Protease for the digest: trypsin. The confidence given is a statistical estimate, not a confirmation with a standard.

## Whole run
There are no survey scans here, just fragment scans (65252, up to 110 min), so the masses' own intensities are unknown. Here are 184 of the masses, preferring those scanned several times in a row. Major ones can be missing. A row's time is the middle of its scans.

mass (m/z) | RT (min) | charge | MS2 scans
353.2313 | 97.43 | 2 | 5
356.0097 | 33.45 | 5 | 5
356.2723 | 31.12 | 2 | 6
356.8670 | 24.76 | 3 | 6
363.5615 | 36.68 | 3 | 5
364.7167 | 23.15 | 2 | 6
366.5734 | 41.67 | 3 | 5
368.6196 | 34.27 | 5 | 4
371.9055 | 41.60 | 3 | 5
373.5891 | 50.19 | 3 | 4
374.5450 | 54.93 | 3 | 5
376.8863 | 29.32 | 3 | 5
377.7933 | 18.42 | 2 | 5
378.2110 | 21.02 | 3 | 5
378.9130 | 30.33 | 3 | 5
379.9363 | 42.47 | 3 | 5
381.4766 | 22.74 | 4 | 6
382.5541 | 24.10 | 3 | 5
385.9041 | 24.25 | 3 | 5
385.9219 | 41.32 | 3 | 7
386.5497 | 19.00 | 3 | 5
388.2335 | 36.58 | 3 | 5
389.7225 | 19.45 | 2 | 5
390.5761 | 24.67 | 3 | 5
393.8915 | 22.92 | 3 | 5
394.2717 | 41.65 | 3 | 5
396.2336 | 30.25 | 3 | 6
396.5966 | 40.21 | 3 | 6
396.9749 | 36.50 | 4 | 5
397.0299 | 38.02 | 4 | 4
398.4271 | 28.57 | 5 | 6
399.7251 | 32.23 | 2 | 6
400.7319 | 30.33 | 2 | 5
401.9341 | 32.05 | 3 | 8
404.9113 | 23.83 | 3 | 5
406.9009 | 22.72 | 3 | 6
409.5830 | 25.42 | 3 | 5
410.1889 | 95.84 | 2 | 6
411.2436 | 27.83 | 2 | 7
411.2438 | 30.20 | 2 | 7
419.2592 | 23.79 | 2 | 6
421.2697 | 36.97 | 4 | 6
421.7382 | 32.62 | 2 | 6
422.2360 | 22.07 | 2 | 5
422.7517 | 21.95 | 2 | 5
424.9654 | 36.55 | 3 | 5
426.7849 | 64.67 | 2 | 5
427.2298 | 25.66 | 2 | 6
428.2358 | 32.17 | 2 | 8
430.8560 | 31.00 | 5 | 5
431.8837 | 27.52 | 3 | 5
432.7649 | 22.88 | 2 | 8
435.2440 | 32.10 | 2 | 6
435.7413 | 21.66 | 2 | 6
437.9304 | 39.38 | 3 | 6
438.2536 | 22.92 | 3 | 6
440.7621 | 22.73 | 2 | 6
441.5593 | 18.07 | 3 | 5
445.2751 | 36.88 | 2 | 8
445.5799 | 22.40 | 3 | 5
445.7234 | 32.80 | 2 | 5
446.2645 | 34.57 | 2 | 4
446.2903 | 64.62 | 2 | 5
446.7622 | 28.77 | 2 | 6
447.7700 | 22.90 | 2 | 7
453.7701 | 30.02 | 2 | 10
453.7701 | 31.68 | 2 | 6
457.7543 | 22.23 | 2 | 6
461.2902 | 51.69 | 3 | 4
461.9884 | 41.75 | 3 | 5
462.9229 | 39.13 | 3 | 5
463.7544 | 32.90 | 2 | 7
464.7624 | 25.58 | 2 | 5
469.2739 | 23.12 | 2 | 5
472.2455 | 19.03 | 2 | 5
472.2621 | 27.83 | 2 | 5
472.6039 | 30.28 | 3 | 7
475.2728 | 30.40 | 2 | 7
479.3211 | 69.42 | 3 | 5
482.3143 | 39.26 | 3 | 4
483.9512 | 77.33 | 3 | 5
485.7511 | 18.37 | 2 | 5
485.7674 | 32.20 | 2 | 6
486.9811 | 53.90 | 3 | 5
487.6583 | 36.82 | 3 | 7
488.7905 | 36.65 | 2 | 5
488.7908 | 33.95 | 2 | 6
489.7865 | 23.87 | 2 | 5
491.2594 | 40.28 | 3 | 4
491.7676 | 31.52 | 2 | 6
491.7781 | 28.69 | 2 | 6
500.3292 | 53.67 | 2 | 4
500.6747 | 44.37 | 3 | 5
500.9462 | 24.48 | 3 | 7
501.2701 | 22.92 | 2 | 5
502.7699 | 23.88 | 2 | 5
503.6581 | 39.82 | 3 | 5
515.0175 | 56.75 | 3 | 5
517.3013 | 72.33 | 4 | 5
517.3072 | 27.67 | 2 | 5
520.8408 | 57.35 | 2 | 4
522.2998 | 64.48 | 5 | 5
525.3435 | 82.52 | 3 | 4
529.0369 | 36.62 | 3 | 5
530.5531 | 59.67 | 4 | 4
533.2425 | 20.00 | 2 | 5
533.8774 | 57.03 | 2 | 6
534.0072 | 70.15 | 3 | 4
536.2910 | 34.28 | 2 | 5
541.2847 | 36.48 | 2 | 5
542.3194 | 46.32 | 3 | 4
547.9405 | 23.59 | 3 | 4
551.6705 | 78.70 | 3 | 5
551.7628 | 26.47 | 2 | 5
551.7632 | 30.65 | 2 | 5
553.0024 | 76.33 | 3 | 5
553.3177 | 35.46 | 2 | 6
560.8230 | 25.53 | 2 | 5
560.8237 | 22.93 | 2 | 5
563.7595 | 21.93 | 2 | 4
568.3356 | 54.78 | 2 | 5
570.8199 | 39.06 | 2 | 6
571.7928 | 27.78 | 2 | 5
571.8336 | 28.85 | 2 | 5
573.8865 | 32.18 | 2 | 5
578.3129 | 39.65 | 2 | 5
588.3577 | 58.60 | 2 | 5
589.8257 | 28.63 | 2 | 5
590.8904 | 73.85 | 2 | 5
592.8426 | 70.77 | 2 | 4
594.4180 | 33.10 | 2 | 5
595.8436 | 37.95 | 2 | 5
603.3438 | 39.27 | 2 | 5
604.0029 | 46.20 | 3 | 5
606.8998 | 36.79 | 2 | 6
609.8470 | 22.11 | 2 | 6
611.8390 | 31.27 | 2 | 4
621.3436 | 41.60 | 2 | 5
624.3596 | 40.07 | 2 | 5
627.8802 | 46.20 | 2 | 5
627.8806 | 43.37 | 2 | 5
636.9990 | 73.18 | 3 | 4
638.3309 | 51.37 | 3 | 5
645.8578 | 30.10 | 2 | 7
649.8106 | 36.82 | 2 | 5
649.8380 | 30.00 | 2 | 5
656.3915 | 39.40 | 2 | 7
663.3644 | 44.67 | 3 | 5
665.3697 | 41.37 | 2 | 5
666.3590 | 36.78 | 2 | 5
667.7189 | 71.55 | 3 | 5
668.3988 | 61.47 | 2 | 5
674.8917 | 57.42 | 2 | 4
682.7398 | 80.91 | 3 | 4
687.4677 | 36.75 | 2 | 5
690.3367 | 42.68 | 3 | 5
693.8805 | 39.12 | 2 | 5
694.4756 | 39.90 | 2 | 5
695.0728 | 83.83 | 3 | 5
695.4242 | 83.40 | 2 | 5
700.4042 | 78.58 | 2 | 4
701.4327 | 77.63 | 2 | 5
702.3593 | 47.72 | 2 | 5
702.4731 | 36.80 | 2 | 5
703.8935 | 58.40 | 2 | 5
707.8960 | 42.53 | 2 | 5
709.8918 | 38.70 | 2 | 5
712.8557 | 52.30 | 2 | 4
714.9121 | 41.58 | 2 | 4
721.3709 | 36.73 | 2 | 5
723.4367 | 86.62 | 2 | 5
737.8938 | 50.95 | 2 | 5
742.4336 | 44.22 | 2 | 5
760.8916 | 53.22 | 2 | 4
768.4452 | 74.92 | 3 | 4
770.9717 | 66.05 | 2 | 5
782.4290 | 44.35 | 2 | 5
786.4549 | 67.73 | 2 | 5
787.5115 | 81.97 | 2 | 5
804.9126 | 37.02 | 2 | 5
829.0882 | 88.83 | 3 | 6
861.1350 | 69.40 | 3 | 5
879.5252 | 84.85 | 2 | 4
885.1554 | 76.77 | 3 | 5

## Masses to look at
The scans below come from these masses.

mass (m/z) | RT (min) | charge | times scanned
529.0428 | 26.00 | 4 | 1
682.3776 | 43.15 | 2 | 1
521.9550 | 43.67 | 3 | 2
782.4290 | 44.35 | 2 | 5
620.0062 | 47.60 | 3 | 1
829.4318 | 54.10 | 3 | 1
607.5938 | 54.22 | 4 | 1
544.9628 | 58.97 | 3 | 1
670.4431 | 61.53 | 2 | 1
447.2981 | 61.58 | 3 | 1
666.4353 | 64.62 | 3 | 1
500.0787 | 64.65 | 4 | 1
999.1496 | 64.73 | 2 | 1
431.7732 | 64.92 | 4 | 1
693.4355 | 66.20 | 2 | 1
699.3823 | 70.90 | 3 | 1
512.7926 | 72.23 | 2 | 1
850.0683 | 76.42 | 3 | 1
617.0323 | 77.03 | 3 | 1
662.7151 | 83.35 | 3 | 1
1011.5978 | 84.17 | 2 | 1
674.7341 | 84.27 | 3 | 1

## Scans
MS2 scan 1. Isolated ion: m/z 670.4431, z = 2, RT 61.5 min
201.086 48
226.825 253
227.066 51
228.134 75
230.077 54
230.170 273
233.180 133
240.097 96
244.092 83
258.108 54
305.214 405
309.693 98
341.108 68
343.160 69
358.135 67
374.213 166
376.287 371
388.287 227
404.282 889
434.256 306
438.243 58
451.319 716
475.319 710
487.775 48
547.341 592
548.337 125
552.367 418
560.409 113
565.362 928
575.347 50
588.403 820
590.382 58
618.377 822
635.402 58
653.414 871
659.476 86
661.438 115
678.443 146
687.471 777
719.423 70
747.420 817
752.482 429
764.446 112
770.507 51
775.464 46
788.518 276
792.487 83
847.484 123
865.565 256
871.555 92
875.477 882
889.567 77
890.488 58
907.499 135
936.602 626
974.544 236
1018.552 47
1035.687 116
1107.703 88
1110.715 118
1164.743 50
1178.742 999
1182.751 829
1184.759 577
Interpreted peaks: 305.214 is whole tag, 376.287 is a1, 404.282 is b1, 451.319 is y1, 475.319 is b2, 552.367 is y2, 560.409 is a3, 588.403 is b3, 635.402 is y3-H2O, 653.414 is y3, 659.476 is a4, 661.438 is p-H2O^2, 687.471 is b4, 752.482 is y4, 770.507 is b5-H2O, 788.518 is b5, 865.565 is y5, 871.555 is b6-H2O, 889.567 is b6, 936.602 is y6
Putative IDs:
1. [TMTpro]-VALVTTK[TMTpro] (firm, 99%)
Looks chimeric with: [TMTpro]-ELAEQVQDNINK[TMTpro], charge 3, m/z 670.38; its peaks: 547.341 is b2, 565.362 is y2, 618.377 is b3, 678.443 is y3, 747.420 is b4, 792.487 is y4, 875.477 is b5, 974.544 is b6

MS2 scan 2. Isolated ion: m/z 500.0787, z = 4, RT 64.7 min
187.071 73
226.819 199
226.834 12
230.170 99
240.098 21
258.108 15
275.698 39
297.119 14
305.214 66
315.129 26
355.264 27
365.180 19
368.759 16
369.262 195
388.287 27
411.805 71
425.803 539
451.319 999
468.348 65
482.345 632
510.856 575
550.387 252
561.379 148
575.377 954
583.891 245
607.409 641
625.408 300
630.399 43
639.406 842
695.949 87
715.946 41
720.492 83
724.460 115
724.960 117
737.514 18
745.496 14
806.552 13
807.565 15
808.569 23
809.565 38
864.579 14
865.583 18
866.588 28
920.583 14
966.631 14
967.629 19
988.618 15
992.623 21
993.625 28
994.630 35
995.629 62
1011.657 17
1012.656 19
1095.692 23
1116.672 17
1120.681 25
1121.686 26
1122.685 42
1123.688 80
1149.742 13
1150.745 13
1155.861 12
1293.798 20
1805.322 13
Interpreted peaks: 187.071 is GE internal, 240.098 is EQ-H2O internal, 258.108 is EQ internal, 275.698 is y2^2, 297.119 is GEQ-H2O internal, 305.214 is whole tag, 315.129 is GEQ internal, 369.262 is b1^2, 425.803 is b2^2, 451.319 is y1, 482.345 is b3^2, 510.856 is b4^2, 550.387 is y2, 575.377 is b5^2, 607.409 is y3, 630.399 is b6-H2O^2, 639.406 is b6^2, 695.949 is b7^2, 715.946 is b8-NH3^2, 720.492 is y4, 724.460 is b8^2, 724.960 is b8^2 M+1, 737.514 is b1, 1149.742 is b5, 1150.745 is b5 M+1
Putative IDs:
1. [TMTpro]-K[TMTpro]IIGEQLGVK[TMTpro] (firm, 99%)

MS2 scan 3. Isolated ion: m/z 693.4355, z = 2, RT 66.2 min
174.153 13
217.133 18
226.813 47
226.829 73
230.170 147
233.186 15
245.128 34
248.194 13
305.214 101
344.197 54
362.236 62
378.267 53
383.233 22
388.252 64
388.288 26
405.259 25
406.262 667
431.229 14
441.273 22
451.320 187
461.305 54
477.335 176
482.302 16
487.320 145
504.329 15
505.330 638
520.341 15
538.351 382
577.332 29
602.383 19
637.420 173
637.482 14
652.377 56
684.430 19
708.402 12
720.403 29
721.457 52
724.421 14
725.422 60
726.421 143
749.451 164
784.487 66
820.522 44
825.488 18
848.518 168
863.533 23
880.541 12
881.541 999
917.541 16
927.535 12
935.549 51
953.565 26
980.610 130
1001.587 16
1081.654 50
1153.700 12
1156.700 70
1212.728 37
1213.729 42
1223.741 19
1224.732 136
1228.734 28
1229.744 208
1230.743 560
Interpreted peaks: 217.133 is PF-CO internal, 245.128 is PF internal, 305.214 is whole tag, 344.197 is VPF internal, 378.267 is a1, 406.262 is b1, 431.229 is PFVS internal, 441.273 is y5^2, 451.320 is y1, 477.335 is a2, 487.320 is b2-H2O, 505.330 is b2, 520.341 is y2-H2O, 538.351 is y2, 602.383 is b3, 637.420 is y3, 684.430 is p-H2O^2, 721.457 is a4, 749.451 is b4, 784.487 is y4, 820.522 is a5, 848.518 is b5, 863.533 is y5-H2O, 881.541 is y5, 917.541 is b6-H2O, 935.549 is b6, 980.610 is y6
Putative IDs:
1. [TMTpro]-TVPFVSK[TMTpro] (firm, 99%)

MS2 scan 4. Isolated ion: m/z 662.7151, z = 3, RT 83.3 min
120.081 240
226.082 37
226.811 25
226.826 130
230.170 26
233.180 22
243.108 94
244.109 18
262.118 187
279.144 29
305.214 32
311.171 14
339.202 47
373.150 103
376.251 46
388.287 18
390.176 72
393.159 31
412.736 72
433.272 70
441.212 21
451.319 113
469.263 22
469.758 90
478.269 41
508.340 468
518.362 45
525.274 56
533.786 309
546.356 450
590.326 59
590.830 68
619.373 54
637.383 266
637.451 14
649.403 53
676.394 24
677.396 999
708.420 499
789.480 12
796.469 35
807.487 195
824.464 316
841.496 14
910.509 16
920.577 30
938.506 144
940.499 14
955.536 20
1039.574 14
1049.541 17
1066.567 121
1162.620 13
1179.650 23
Interpreted peaks: 120.081 is imm F, 243.108 is NQ internal, 262.118 is FN internal, 305.214 is whole tag, 376.251 is b1, 390.176 is FNQ internal, 393.159 is MFN internal, 433.272 is b2, 451.319 is y1, 508.340 is y2, 518.362 is a3, 546.356 is b3, 619.373 is y3-H2O, 637.383 is y3, 649.403 is a4, 677.396 is b4, 708.420 is y4, 789.480 is y5-H2O, 796.469 is a5, 807.487 is y5, 824.464 is b5, 910.509 is a6, 920.577 is y6, 938.506 is b6, 1049.541 is b7-NH3, 1066.567 is b7, 1162.620 is b8-NH3, 1179.650 is b8
Putative IDs:
1. [TMTpro]-AGLMFNQLVAEGK[TMTpro] (firm, 99%)

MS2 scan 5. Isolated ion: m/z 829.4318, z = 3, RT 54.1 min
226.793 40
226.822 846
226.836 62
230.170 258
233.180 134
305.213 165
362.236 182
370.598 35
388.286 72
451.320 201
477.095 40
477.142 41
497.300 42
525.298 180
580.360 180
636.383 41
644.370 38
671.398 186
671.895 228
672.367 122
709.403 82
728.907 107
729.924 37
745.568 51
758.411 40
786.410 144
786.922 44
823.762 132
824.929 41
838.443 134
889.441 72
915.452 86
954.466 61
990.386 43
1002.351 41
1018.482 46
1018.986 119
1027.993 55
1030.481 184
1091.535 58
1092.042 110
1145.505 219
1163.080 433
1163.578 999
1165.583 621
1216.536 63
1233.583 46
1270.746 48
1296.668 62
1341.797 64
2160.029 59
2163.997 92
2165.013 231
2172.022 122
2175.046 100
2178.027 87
Interpreted peaks: 305.213 is whole tag, 362.236 is b1, 451.320 is y1, 497.300 is a2, 525.298 is b2, 580.360 is y2, 644.370 is a3, 671.398 is y6^2, 671.895 is y6^2 M+1, 672.367 is b3, 709.403 is y3, 728.907 is y7^2, 758.411 is a4, 786.410 is b4, 823.762 is p-NH3^3, 824.929 is b9^2, 838.443 is y4, 889.441 is b10^2, 915.452 is b5, 1018.482 is b12^2, 1030.481 is b6, 1145.505 is b7, 1216.536 is b8, 1270.746 is y5, 1341.797 is y6
Putative IDs:
1. [TMTpro]-GYFNEDDAK[TMTpro]EEEK[TMTpro] (firm, 99%)

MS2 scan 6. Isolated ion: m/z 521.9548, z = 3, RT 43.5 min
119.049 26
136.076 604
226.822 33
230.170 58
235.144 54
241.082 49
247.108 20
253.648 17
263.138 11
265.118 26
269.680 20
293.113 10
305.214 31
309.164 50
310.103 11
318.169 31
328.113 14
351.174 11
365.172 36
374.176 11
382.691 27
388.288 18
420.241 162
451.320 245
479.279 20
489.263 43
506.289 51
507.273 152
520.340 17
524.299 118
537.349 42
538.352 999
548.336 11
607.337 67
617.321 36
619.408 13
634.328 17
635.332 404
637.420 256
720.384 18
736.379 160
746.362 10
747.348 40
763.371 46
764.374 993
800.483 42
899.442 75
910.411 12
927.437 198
Interpreted peaks: 136.076 is imm Y, 235.144 is YV-CO internal, 263.138 is YV internal, 265.118 is EY-CO internal, 269.680 is y2^2, 293.113 is EY internal, 305.214 is whole tag, 420.241 is b1, 451.320 is y1, 479.279 is a2, 489.263 is b2-H2O, 507.273 is b2, 520.340 is y2-H2O, 538.352 is y2, 607.337 is a3, 617.321 is b3-H2O, 619.408 is y3-H2O, 635.332 is b3, 637.420 is y3, 736.379 is a4, 746.362 is b4-H2O, 747.348 is b4-NH3, 764.374 is b4, 800.483 is y4, 899.442 is a5, 910.411 is b5-NH3, 927.437 is b5
Putative IDs:
1. [TMTpro]-DSQEYVSK[TMTpro] (firm, 99%)

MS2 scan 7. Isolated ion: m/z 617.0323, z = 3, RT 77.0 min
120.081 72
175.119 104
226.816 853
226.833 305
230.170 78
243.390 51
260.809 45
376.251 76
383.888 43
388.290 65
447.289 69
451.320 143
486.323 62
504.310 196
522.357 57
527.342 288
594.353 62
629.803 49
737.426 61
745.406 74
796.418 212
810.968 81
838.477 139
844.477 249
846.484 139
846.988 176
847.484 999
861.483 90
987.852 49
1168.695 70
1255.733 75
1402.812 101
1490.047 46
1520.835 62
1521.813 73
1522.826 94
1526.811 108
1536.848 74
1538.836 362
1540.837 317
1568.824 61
Interpreted peaks: 120.081 is imm F, 175.119 is y1, 376.251 is b1, 447.289 is b2, 527.342 is y6^2, 594.353 is b3, 737.426 is y10^2, 796.418 is b5, 1168.695 is y7, 1255.733 is y8, 1402.812 is y9
Putative IDs:
1. [TMTpro]-AAFSDFSK[TMTpro]LVR (firm, 99%)

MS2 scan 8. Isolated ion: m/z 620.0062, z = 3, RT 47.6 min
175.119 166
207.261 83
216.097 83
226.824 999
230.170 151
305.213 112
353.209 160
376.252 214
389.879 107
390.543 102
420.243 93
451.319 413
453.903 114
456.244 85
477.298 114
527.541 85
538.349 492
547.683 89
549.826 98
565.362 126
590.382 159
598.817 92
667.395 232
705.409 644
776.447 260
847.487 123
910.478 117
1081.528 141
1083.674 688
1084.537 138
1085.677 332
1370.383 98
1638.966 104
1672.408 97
Interpreted peaks: 305.213 is whole tag, 376.252 is b1, 451.319 is y1, 477.298 is b2, 538.349 is y2, 590.382 is b3, 667.395 is y3, 705.409 is b4, 776.447 is b5, 847.487 is b6, 910.478 is y5
Putative IDs:
1. [TMTpro]-ATIDAATNEESK[TMTpro] (firm, 99%)

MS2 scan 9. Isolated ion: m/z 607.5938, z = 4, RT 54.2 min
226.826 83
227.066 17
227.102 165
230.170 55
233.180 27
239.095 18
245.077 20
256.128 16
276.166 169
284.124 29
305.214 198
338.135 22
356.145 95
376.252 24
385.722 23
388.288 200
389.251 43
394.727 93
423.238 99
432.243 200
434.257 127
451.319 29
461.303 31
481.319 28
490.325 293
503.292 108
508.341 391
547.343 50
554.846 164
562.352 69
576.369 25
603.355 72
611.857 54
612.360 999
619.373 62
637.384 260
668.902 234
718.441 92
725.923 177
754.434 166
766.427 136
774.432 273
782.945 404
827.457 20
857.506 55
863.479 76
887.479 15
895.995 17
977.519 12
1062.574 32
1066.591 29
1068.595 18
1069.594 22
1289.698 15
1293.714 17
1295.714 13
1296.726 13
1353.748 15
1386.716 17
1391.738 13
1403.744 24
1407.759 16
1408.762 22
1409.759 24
Interpreted peaks: 227.066 is ED-H2O internal, 227.102 is PE internal, 245.077 is ED internal, 284.124 is GPE internal, 305.214 is whole tag, 338.135 is PEE-H2O internal, 356.145 is PEE internal, 423.238 is y5-H2O^2, 432.243 is y5^2, 434.257 is b1, 481.319 is b3-H2O^2, 490.325 is b3^2, 508.341 is y2, 547.343 is b2, 554.846 is b4^2, 562.352 is K[TMTpro]E internal, 603.355 is b5-H2O^2, 612.360 is b5^2, 619.373 is y3-H2O, 637.384 is y3, 668.902 is b6^2, 725.923 is b7^2, 754.434 is b8^2, 766.427 is y4, 774.432 is b9-NH3^2, 782.945 is b9^2, 863.479 is y5, 887.479 is b11-NH3^2, 895.995 is b11^2, 977.519 is y7
Putative IDs:
1. [TMTpro]-ELK[TMTpro]EDINGGPEEK[TMTpro]G (firm, 99%)

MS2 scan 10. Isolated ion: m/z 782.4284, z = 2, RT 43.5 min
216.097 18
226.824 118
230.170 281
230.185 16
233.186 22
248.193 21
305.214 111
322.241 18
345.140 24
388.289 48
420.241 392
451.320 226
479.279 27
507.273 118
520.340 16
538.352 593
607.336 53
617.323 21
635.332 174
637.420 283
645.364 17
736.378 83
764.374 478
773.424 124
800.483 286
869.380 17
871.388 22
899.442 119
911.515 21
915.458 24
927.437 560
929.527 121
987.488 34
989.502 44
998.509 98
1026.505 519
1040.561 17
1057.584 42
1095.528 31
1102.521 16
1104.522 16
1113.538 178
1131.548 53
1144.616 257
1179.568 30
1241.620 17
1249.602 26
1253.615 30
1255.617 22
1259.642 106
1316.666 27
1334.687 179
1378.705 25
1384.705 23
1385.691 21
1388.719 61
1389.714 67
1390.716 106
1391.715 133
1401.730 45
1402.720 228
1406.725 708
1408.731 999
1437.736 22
The same neutral mass as scan 6, at another charge and at about the same time. Shared peaks include that scan's b2, b3, b4, b5, y1, y2, y3 and y4.
Interpreted peaks: 216.097 is SQ internal, 305.214 is whole tag, 345.140 is SQE internal, 420.241 is b1, 451.320 is y1, 479.279 is a2, 507.273 is b2, 520.340 is y2-H2O, 538.352 is y2, 607.336 is a3, 617.323 is b3-H2O, 635.332 is b3, 637.420 is y3, 736.378 is a4, 764.374 is b4, 773.424 is p-H2O^2, 800.483 is y4, 899.442 is a5, 911.515 is y5-H2O, 927.437 is b5, 929.527 is y5, 998.509 is a6, 1026.505 is b6, 1040.561 is y6-NH3, 1057.584 is y6, 1095.528 is b7-H2O, 1113.538 is b7, 1144.616 is y7
Putative IDs:
1. [TMTpro]-DSQEYVSK[TMTpro] (firm, 99%)

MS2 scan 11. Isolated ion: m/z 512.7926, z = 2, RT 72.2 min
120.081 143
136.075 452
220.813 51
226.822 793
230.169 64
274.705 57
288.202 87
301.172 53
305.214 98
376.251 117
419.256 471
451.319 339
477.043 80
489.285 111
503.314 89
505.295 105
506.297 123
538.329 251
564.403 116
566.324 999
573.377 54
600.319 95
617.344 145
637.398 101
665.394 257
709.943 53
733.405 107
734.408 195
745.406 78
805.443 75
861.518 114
Interpreted peaks: none made
Putative IDs: unassigned

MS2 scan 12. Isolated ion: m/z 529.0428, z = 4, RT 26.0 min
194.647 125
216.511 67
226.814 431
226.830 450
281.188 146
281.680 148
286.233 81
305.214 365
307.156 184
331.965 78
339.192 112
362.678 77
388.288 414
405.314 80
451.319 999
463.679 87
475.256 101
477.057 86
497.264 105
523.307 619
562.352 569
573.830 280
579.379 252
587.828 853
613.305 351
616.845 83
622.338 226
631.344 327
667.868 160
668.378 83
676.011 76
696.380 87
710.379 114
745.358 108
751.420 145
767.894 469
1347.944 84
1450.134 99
Interpreted peaks: 281.680 is y2-NH3^2, 305.214 is whole tag, 307.156 is b5^2, 339.192 is y3-NH3^2, 451.319 is y1, 523.307 is b6^2, 562.352 is y2-NH3, 579.379 is y2, 587.828 is b7^2, 613.305 is b5, 622.338 is b8-H2O^2, 631.344 is b8^2, 710.379 is b10^2, 751.420 is y4, 767.894 is b11^2
Putative IDs:
1. IRNNDK[TMTpro]ESTGDQK[TMTpro] (firm, 99%)

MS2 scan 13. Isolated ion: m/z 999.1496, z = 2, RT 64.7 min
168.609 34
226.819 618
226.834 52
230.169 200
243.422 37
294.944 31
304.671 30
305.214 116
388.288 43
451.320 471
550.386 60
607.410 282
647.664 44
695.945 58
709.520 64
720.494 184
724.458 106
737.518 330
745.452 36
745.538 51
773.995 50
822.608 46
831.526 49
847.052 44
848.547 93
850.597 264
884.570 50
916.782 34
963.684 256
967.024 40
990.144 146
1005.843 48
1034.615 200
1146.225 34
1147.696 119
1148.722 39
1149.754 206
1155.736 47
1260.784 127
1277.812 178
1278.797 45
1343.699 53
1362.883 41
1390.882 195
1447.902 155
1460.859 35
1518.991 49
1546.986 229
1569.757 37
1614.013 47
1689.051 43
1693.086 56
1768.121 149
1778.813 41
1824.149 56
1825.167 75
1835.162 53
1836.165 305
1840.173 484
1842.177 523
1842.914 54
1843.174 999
Same neutral mass as scan 2, in a different charge state and at about the same time. The peaks in common include that scan's b1, b5, b7^2, b8^2, y1, y2, y3 and y4.
Interpreted peaks: 305.214 is whole tag, 451.320 is y1, 550.386 is y2, 607.410 is y3, 695.945 is b7^2, 709.520 is a1, 720.494 is y4, 724.458 is b8^2, 737.518 is b1, 773.995 is b9^2, 822.608 is a2, 831.526 is y5-NH3, 848.547 is y5, 850.597 is b2, 963.684 is b3, 990.144 is p-H2O^2, 1034.615 is y7, 1147.696 is y8, 1149.754 is b5, 1260.784 is y9, 1277.812 is b6, 1390.882 is b7, 1447.902 is b8, 1518.991 is a9, 1546.986 is b9
Putative IDs:
1. [TMTpro]-K[TMTpro]IIGEQLGVK[TMTpro] (firm, 99%)

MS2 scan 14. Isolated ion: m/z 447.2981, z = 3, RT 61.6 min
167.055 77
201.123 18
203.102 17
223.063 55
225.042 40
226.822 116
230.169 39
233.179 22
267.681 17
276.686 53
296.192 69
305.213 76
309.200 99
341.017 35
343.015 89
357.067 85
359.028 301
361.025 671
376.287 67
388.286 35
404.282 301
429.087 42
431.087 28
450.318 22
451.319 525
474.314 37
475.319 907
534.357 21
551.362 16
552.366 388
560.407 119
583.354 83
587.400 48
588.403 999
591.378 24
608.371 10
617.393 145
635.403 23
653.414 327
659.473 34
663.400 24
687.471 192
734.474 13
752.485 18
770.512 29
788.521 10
Same neutral mass as scan 1, in a different charge state and at about the same time. The peaks in common include that scan's b2, b3, b4, b5, y1, y2, y3 and y4.
Interpreted peaks: 201.123 is VT internal, 203.102 is TT internal, 267.681 is y2-H2O^2, 276.686 is y2^2, 305.213 is whole tag, 376.287 is a1, 404.282 is b1, 451.319 is y1, 475.319 is b2, 534.357 is y2-H2O, 552.366 is y2, 560.407 is a3, 588.403 is b3, 635.403 is y3-H2O, 653.414 is y3, 659.473 is a4, 687.471 is b4, 734.474 is y4-H2O, 752.485 is y4, 770.512 is b5-H2O, 788.521 is b5
Putative IDs:
1. [TMTpro]-VALVTTK[TMTpro] (firm, 99%)

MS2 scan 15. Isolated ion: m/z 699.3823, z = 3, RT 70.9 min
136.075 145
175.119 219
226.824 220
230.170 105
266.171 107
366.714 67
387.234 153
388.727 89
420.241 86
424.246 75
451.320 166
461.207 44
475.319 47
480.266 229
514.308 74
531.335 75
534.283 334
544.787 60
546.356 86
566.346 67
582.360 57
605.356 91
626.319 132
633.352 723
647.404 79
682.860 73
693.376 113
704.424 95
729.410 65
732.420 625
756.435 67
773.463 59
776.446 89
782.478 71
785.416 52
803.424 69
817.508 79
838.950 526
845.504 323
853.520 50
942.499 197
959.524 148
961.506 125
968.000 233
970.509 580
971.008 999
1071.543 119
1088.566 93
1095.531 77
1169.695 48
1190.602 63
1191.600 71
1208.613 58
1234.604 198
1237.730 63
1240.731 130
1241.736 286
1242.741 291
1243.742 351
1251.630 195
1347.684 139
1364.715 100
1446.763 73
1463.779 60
Interpreted peaks: 136.075 is imm Y, 175.119 is y1, 266.171 is y4^2, 387.234 is y6^2, 420.241 is b1, 480.266 is y8^2, 514.308 is y4-NH3, 531.335 is y4, 534.283 is b2, 544.787 is y9^2, 605.356 is a3, 626.319 is y10^2, 633.352 is b3, 682.860 is y11^2, 693.376 is p-H2O^3, 732.420 is b4, 756.435 is y6-NH3, 773.463 is y6, 838.950 is y14^2, 845.504 is b5, 942.499 is y8-NH3, 959.524 is y8, 961.506 is b14^2, 1071.543 is y9-NH3, 1088.566 is y9, 1234.604 is y10-NH3, 1251.630 is y10, 1347.684 is y11-NH3, 1364.715 is y11, 1446.763 is y12-NH3, 1463.779 is y12
Putative IDs:
1. [TMTpro]-DNVVIYEGELESLRR (firm, 99%)
Looks chimeric with: [TMTpro]-GLAASLMK[TMTpro], charge 2, m/z 699.94; its peaks: 451.320 is y1, 475.319 is b2, 546.356 is b3, 582.360 is y2, 704.424 is b5, 782.478 is y4, 817.508 is b6

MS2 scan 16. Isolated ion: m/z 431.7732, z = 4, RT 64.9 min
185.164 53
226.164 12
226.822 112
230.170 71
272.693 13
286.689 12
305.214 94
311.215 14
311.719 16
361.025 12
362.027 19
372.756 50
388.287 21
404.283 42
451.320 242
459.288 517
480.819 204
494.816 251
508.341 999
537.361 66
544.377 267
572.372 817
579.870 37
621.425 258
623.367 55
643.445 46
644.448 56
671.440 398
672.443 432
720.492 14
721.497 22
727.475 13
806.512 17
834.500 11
Interpreted peaks: 226.164 is y1^2, 305.214 is whole tag, 372.756 is b4^2, 404.283 is b1, 451.320 is y1, 494.816 is b6^2, 579.870 is b8^2, 623.367 is y3, 727.475 is b4-NH3
Putative IDs:
1. [TMTpro]-VIARPFIGDK[TMTpro] (good, 90%)

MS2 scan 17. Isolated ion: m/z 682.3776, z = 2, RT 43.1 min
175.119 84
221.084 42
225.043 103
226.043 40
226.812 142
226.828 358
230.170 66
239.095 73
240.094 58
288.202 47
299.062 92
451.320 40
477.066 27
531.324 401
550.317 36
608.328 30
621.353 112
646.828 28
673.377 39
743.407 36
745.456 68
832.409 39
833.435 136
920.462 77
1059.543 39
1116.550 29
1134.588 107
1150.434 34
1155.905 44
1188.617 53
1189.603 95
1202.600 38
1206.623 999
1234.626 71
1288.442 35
Interpreted peaks: 175.119 is y1, 288.202 is y2, 531.324 is y5, 550.317 is b3, 621.353 is b4, 673.377 is p-H2O^2, 743.407 is y7, 833.435 is b6, 920.462 is b7
Putative IDs:
1. [TMTpro]-GTSAPDSVGLR (firm, 99%)

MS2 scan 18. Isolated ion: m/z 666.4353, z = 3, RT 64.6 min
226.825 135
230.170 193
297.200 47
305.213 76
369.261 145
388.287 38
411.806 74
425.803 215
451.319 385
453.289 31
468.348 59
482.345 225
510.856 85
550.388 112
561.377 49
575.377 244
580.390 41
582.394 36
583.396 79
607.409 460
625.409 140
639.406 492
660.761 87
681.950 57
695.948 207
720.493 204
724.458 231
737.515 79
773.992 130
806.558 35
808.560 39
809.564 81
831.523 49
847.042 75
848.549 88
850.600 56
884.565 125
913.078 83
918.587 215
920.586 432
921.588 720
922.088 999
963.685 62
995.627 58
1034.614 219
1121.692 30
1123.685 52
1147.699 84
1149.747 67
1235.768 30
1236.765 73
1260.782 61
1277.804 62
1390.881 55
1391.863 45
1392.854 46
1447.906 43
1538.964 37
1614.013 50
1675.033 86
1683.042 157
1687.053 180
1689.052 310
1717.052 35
Same neutral mass as scan 13, at another charge and at about the same time. The peaks in common include that scan's y1, y2, y3, y4, y5, y7, y8 and y9.
Interpreted peaks: 305.213 is whole tag, 369.261 is b1^2, 425.803 is b2^2, 451.319 is y1, 482.345 is b3^2, 510.856 is b4^2, 550.388 is y2, 575.377 is b5^2, 607.409 is y3, 639.406 is b6^2, 660.761 is p-NH3^3, 695.948 is b7^2, 720.493 is y4, 724.458 is b8^2, 737.515 is b1, 773.992 is b9^2, 831.523 is y5-NH3, 848.549 is y5, 850.600 is b2, 963.685 is b3, 1034.614 is y7, 1147.699 is y8, 1149.747 is b5, 1260.782 is y9, 1277.804 is b6, 1390.881 is b7, 1447.906 is b8
Putative IDs:
1. [TMTpro]-K[TMTpro]IIGEQLGVK[TMTpro] (firm, 99%)

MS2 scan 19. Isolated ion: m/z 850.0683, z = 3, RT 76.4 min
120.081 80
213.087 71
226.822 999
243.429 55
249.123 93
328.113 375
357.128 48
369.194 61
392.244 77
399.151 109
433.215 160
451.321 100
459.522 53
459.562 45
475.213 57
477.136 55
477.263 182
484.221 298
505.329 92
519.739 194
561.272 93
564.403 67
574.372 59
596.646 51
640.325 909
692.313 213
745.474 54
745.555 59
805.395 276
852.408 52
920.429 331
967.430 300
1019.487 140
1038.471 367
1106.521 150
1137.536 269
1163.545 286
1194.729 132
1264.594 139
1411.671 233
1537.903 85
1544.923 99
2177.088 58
Interpreted peaks: 120.081 is imm F, 213.087 is PD internal, 249.123 is FT internal, 328.113 is PDD internal, 399.151 is PDDA internal, 433.215 is y4, 477.263 is b2, 561.272 is y5, 640.325 is b3, 692.313 is y6, 805.395 is y7, 852.408 is b5, 920.429 is y8, 967.430 is b6, 1019.487 is y9, 1038.471 is b7, 1106.521 is y10, 1137.536 is b8, 1163.545 is y11, 1264.594 is y12, 1411.671 is y13
Putative IDs:
1. [TMTpro]-GDYPDDAVFTGSVDIMQGNSR (firm, 99%)

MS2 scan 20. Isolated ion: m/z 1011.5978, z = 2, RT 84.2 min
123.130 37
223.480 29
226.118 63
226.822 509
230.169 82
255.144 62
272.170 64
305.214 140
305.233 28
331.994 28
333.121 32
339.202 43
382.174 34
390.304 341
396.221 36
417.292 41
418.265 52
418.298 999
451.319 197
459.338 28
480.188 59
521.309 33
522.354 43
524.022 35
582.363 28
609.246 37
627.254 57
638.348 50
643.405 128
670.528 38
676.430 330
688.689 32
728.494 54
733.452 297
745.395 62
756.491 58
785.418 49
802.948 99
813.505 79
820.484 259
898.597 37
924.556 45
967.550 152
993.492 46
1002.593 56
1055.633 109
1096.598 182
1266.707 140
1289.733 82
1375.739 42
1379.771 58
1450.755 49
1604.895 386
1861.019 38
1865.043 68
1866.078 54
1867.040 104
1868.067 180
Interpreted peaks: 226.118 is PQ internal, 305.214 is whole tag, 339.202 is PQL internal, 390.304 is a1, 396.221 is PQLG internal, 418.298 is b1, 451.319 is y1, 522.354 is y2, 638.348 is PQLGIE internal, 643.405 is b3, 676.430 is y4, 728.494 is a4, 733.452 is y5, 756.491 is b4, 802.948 is y13^2, 813.505 is b5, 820.484 is y6, 967.550 is y7, 1002.593 is p-H2O^2, 1055.633 is b7, 1096.598 is y8, 1266.707 is y10, 1289.733 is b9, 1379.771 is y11, 1604.895 is y13
Putative IDs:
1. [TMTpro]-LPQLGIEFSGPGAK[TMTpro] (firm, 99%)

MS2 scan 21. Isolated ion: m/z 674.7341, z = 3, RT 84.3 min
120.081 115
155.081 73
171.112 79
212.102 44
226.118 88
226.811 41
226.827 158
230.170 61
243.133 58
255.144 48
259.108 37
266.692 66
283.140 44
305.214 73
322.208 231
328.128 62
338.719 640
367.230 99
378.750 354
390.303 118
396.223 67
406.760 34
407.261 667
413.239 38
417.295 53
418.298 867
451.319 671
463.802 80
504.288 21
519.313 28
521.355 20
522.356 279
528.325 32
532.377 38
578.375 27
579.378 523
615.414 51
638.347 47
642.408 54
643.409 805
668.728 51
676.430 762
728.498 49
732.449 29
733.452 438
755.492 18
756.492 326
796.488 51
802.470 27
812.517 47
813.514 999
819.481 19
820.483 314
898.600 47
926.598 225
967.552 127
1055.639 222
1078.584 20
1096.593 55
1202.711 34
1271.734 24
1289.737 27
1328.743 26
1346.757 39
Same neutral mass as scan 20, at another charge and at about the same time. The peaks in common include that scan's b9, y1, y2, y4, y5, y6, y7 and y8.
Interpreted peaks: 120.081 is imm F, 155.081 is GP internal, 171.112 is LG internal, 212.102 is GPG internal, 226.118 is PQ internal, 243.133 is IE internal, 283.140 is GPGA internal, 305.214 is whole tag, 338.719 is y4^2, 367.230 is y5^2, 390.303 is a1, 396.223 is PQLG internal, 413.239 is LGIE internal, 418.298 is b1, 451.319 is y1, 522.356 is y2, 579.378 is y3, 615.414 is a3, 638.347 is PQLGIE internal, 643.409 is b3, 668.728 is p-H2O^3, 676.430 is y4, 728.498 is a4, 733.452 is y5, 756.492 is b4, 796.488 is b5-NH3, 802.470 is y6-H2O, 813.514 is b5, 820.483 is y6, 898.600 is a6, 926.598 is b6, 967.552 is y7, 1055.639 is b7, 1078.584 is y8-H2O, 1096.593 is y8, 1202.711 is b8, 1271.734 is b9-H2O, 1289.737 is b9, 1328.743 is b10-H2O, 1346.757 is b10
Putative IDs:
1. [TMTpro]-LPQLGIEFSGPGAK[TMTpro] (firm, 99%)

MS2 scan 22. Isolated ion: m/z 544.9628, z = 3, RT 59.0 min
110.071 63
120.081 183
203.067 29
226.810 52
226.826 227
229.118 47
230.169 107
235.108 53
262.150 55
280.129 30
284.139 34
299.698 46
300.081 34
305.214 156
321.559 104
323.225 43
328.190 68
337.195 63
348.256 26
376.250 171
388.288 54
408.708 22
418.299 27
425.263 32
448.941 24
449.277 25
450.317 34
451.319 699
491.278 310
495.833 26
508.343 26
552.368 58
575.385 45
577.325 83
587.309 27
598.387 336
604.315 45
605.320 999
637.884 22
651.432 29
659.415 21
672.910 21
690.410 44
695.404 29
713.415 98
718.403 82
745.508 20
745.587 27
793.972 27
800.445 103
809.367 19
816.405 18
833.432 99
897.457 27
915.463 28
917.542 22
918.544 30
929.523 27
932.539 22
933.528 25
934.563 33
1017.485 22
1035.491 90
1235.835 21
Interpreted peaks: 120.081 is imm F, 203.067 is DS internal, 229.118 is LD internal, 299.698 is y2^2, 305.214 is whole tag, 348.256 is a1, 376.250 is b1, 451.319 is y1, 491.278 is b2, 577.325 is a3, 587.309 is b3-H2O, 598.387 is y2, 605.320 is b3, 690.410 is a4, 695.404 is y3-H2O, 713.415 is y3, 718.403 is b4, 800.445 is y4, 816.405 is b5-NH3, 833.432 is b5, 897.457 is y5-H2O, 1017.485 is b7-H2O, 1035.491 is b7
Putative IDs:
1. [TMTpro]-ADNLDSDFK[TMTpro] (firm, 99%)

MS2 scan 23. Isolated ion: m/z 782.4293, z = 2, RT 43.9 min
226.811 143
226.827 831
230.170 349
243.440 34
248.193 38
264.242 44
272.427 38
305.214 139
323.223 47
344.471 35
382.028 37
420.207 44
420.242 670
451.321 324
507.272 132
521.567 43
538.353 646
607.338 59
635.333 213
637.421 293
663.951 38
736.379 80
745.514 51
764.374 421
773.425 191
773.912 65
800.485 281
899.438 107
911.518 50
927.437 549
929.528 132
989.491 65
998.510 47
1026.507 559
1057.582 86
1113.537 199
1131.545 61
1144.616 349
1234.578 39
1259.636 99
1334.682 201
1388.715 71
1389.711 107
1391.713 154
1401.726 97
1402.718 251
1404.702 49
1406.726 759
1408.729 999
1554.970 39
Same neutral mass as scan 6, at another charge and at about the same time. Shared peaks include scan 6's b2, b3, b4, b5, y1, y2, y3 and y4.
Interpreted peaks: 305.214 is whole tag, 420.242 is b1, 451.321 is y1, 507.272 is b2, 538.353 is y2, 607.338 is a3, 635.333 is b3, 637.421 is y3, 736.379 is a4, 764.374 is b4, 773.425 is p-H2O^2, 773.912 is p-NH3^2, 800.485 is y4, 899.438 is a5, 911.518 is y5-H2O, 927.437 is b5, 929.528 is y5, 998.510 is a6, 1026.507 is b6, 1057.582 is y6, 1113.537 is b7, 1144.616 is y7
Putative IDs:
1. [TMTpro]-DSQEYVSK[TMTpro] (firm, 99%)

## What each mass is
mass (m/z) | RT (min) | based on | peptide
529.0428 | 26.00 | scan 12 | IRNNDK[TMTpro]ESTGDQK[TMTpro]
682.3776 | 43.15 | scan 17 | [TMTpro]-GTSAPDSVGLR
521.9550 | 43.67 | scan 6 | [TMTpro]-DSQEYVSK[TMTpro]
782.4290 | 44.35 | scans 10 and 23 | [TMTpro]-DSQEYVSK[TMTpro]
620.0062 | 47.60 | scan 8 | [TMTpro]-ATIDAATNEESK[TMTpro]
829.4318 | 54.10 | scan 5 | [TMTpro]-GYFNEDDAK[TMTpro]EEEK[TMTpro]
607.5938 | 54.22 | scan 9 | [TMTpro]-ELK[TMTpro]EDINGGPEEK[TMTpro]G
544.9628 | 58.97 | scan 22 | [TMTpro]-ADNLDSDFK[TMTpro]
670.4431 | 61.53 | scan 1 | [TMTpro]-VALVTTK[TMTpro]
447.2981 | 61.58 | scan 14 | [TMTpro]-VALVTTK[TMTpro]
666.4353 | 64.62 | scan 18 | [TMTpro]-K[TMTpro]IIGEQLGVK[TMTpro]
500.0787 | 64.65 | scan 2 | [TMTpro]-K[TMTpro]IIGEQLGVK[TMTpro]
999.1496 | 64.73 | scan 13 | [TMTpro]-K[TMTpro]IIGEQLGVK[TMTpro]
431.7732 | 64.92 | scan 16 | [TMTpro]-VIARPFIGDK[TMTpro]
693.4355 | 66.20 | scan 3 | [TMTpro]-TVPFVSK[TMTpro]
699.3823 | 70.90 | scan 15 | [TMTpro]-DNVVIYEGELESLRR
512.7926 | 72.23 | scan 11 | unknown
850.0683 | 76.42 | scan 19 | [TMTpro]-GDYPDDAVFTGSVDIMQGNSR
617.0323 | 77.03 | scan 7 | [TMTpro]-AAFSDFSK[TMTpro]LVR
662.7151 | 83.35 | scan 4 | [TMTpro]-AGLMFNQLVAEGK[TMTpro]
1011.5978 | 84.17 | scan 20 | [TMTpro]-LPQLGIEFSGPGAK[TMTpro]
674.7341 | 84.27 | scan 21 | [TMTpro]-LPQLGIEFSGPGAK[TMTpro]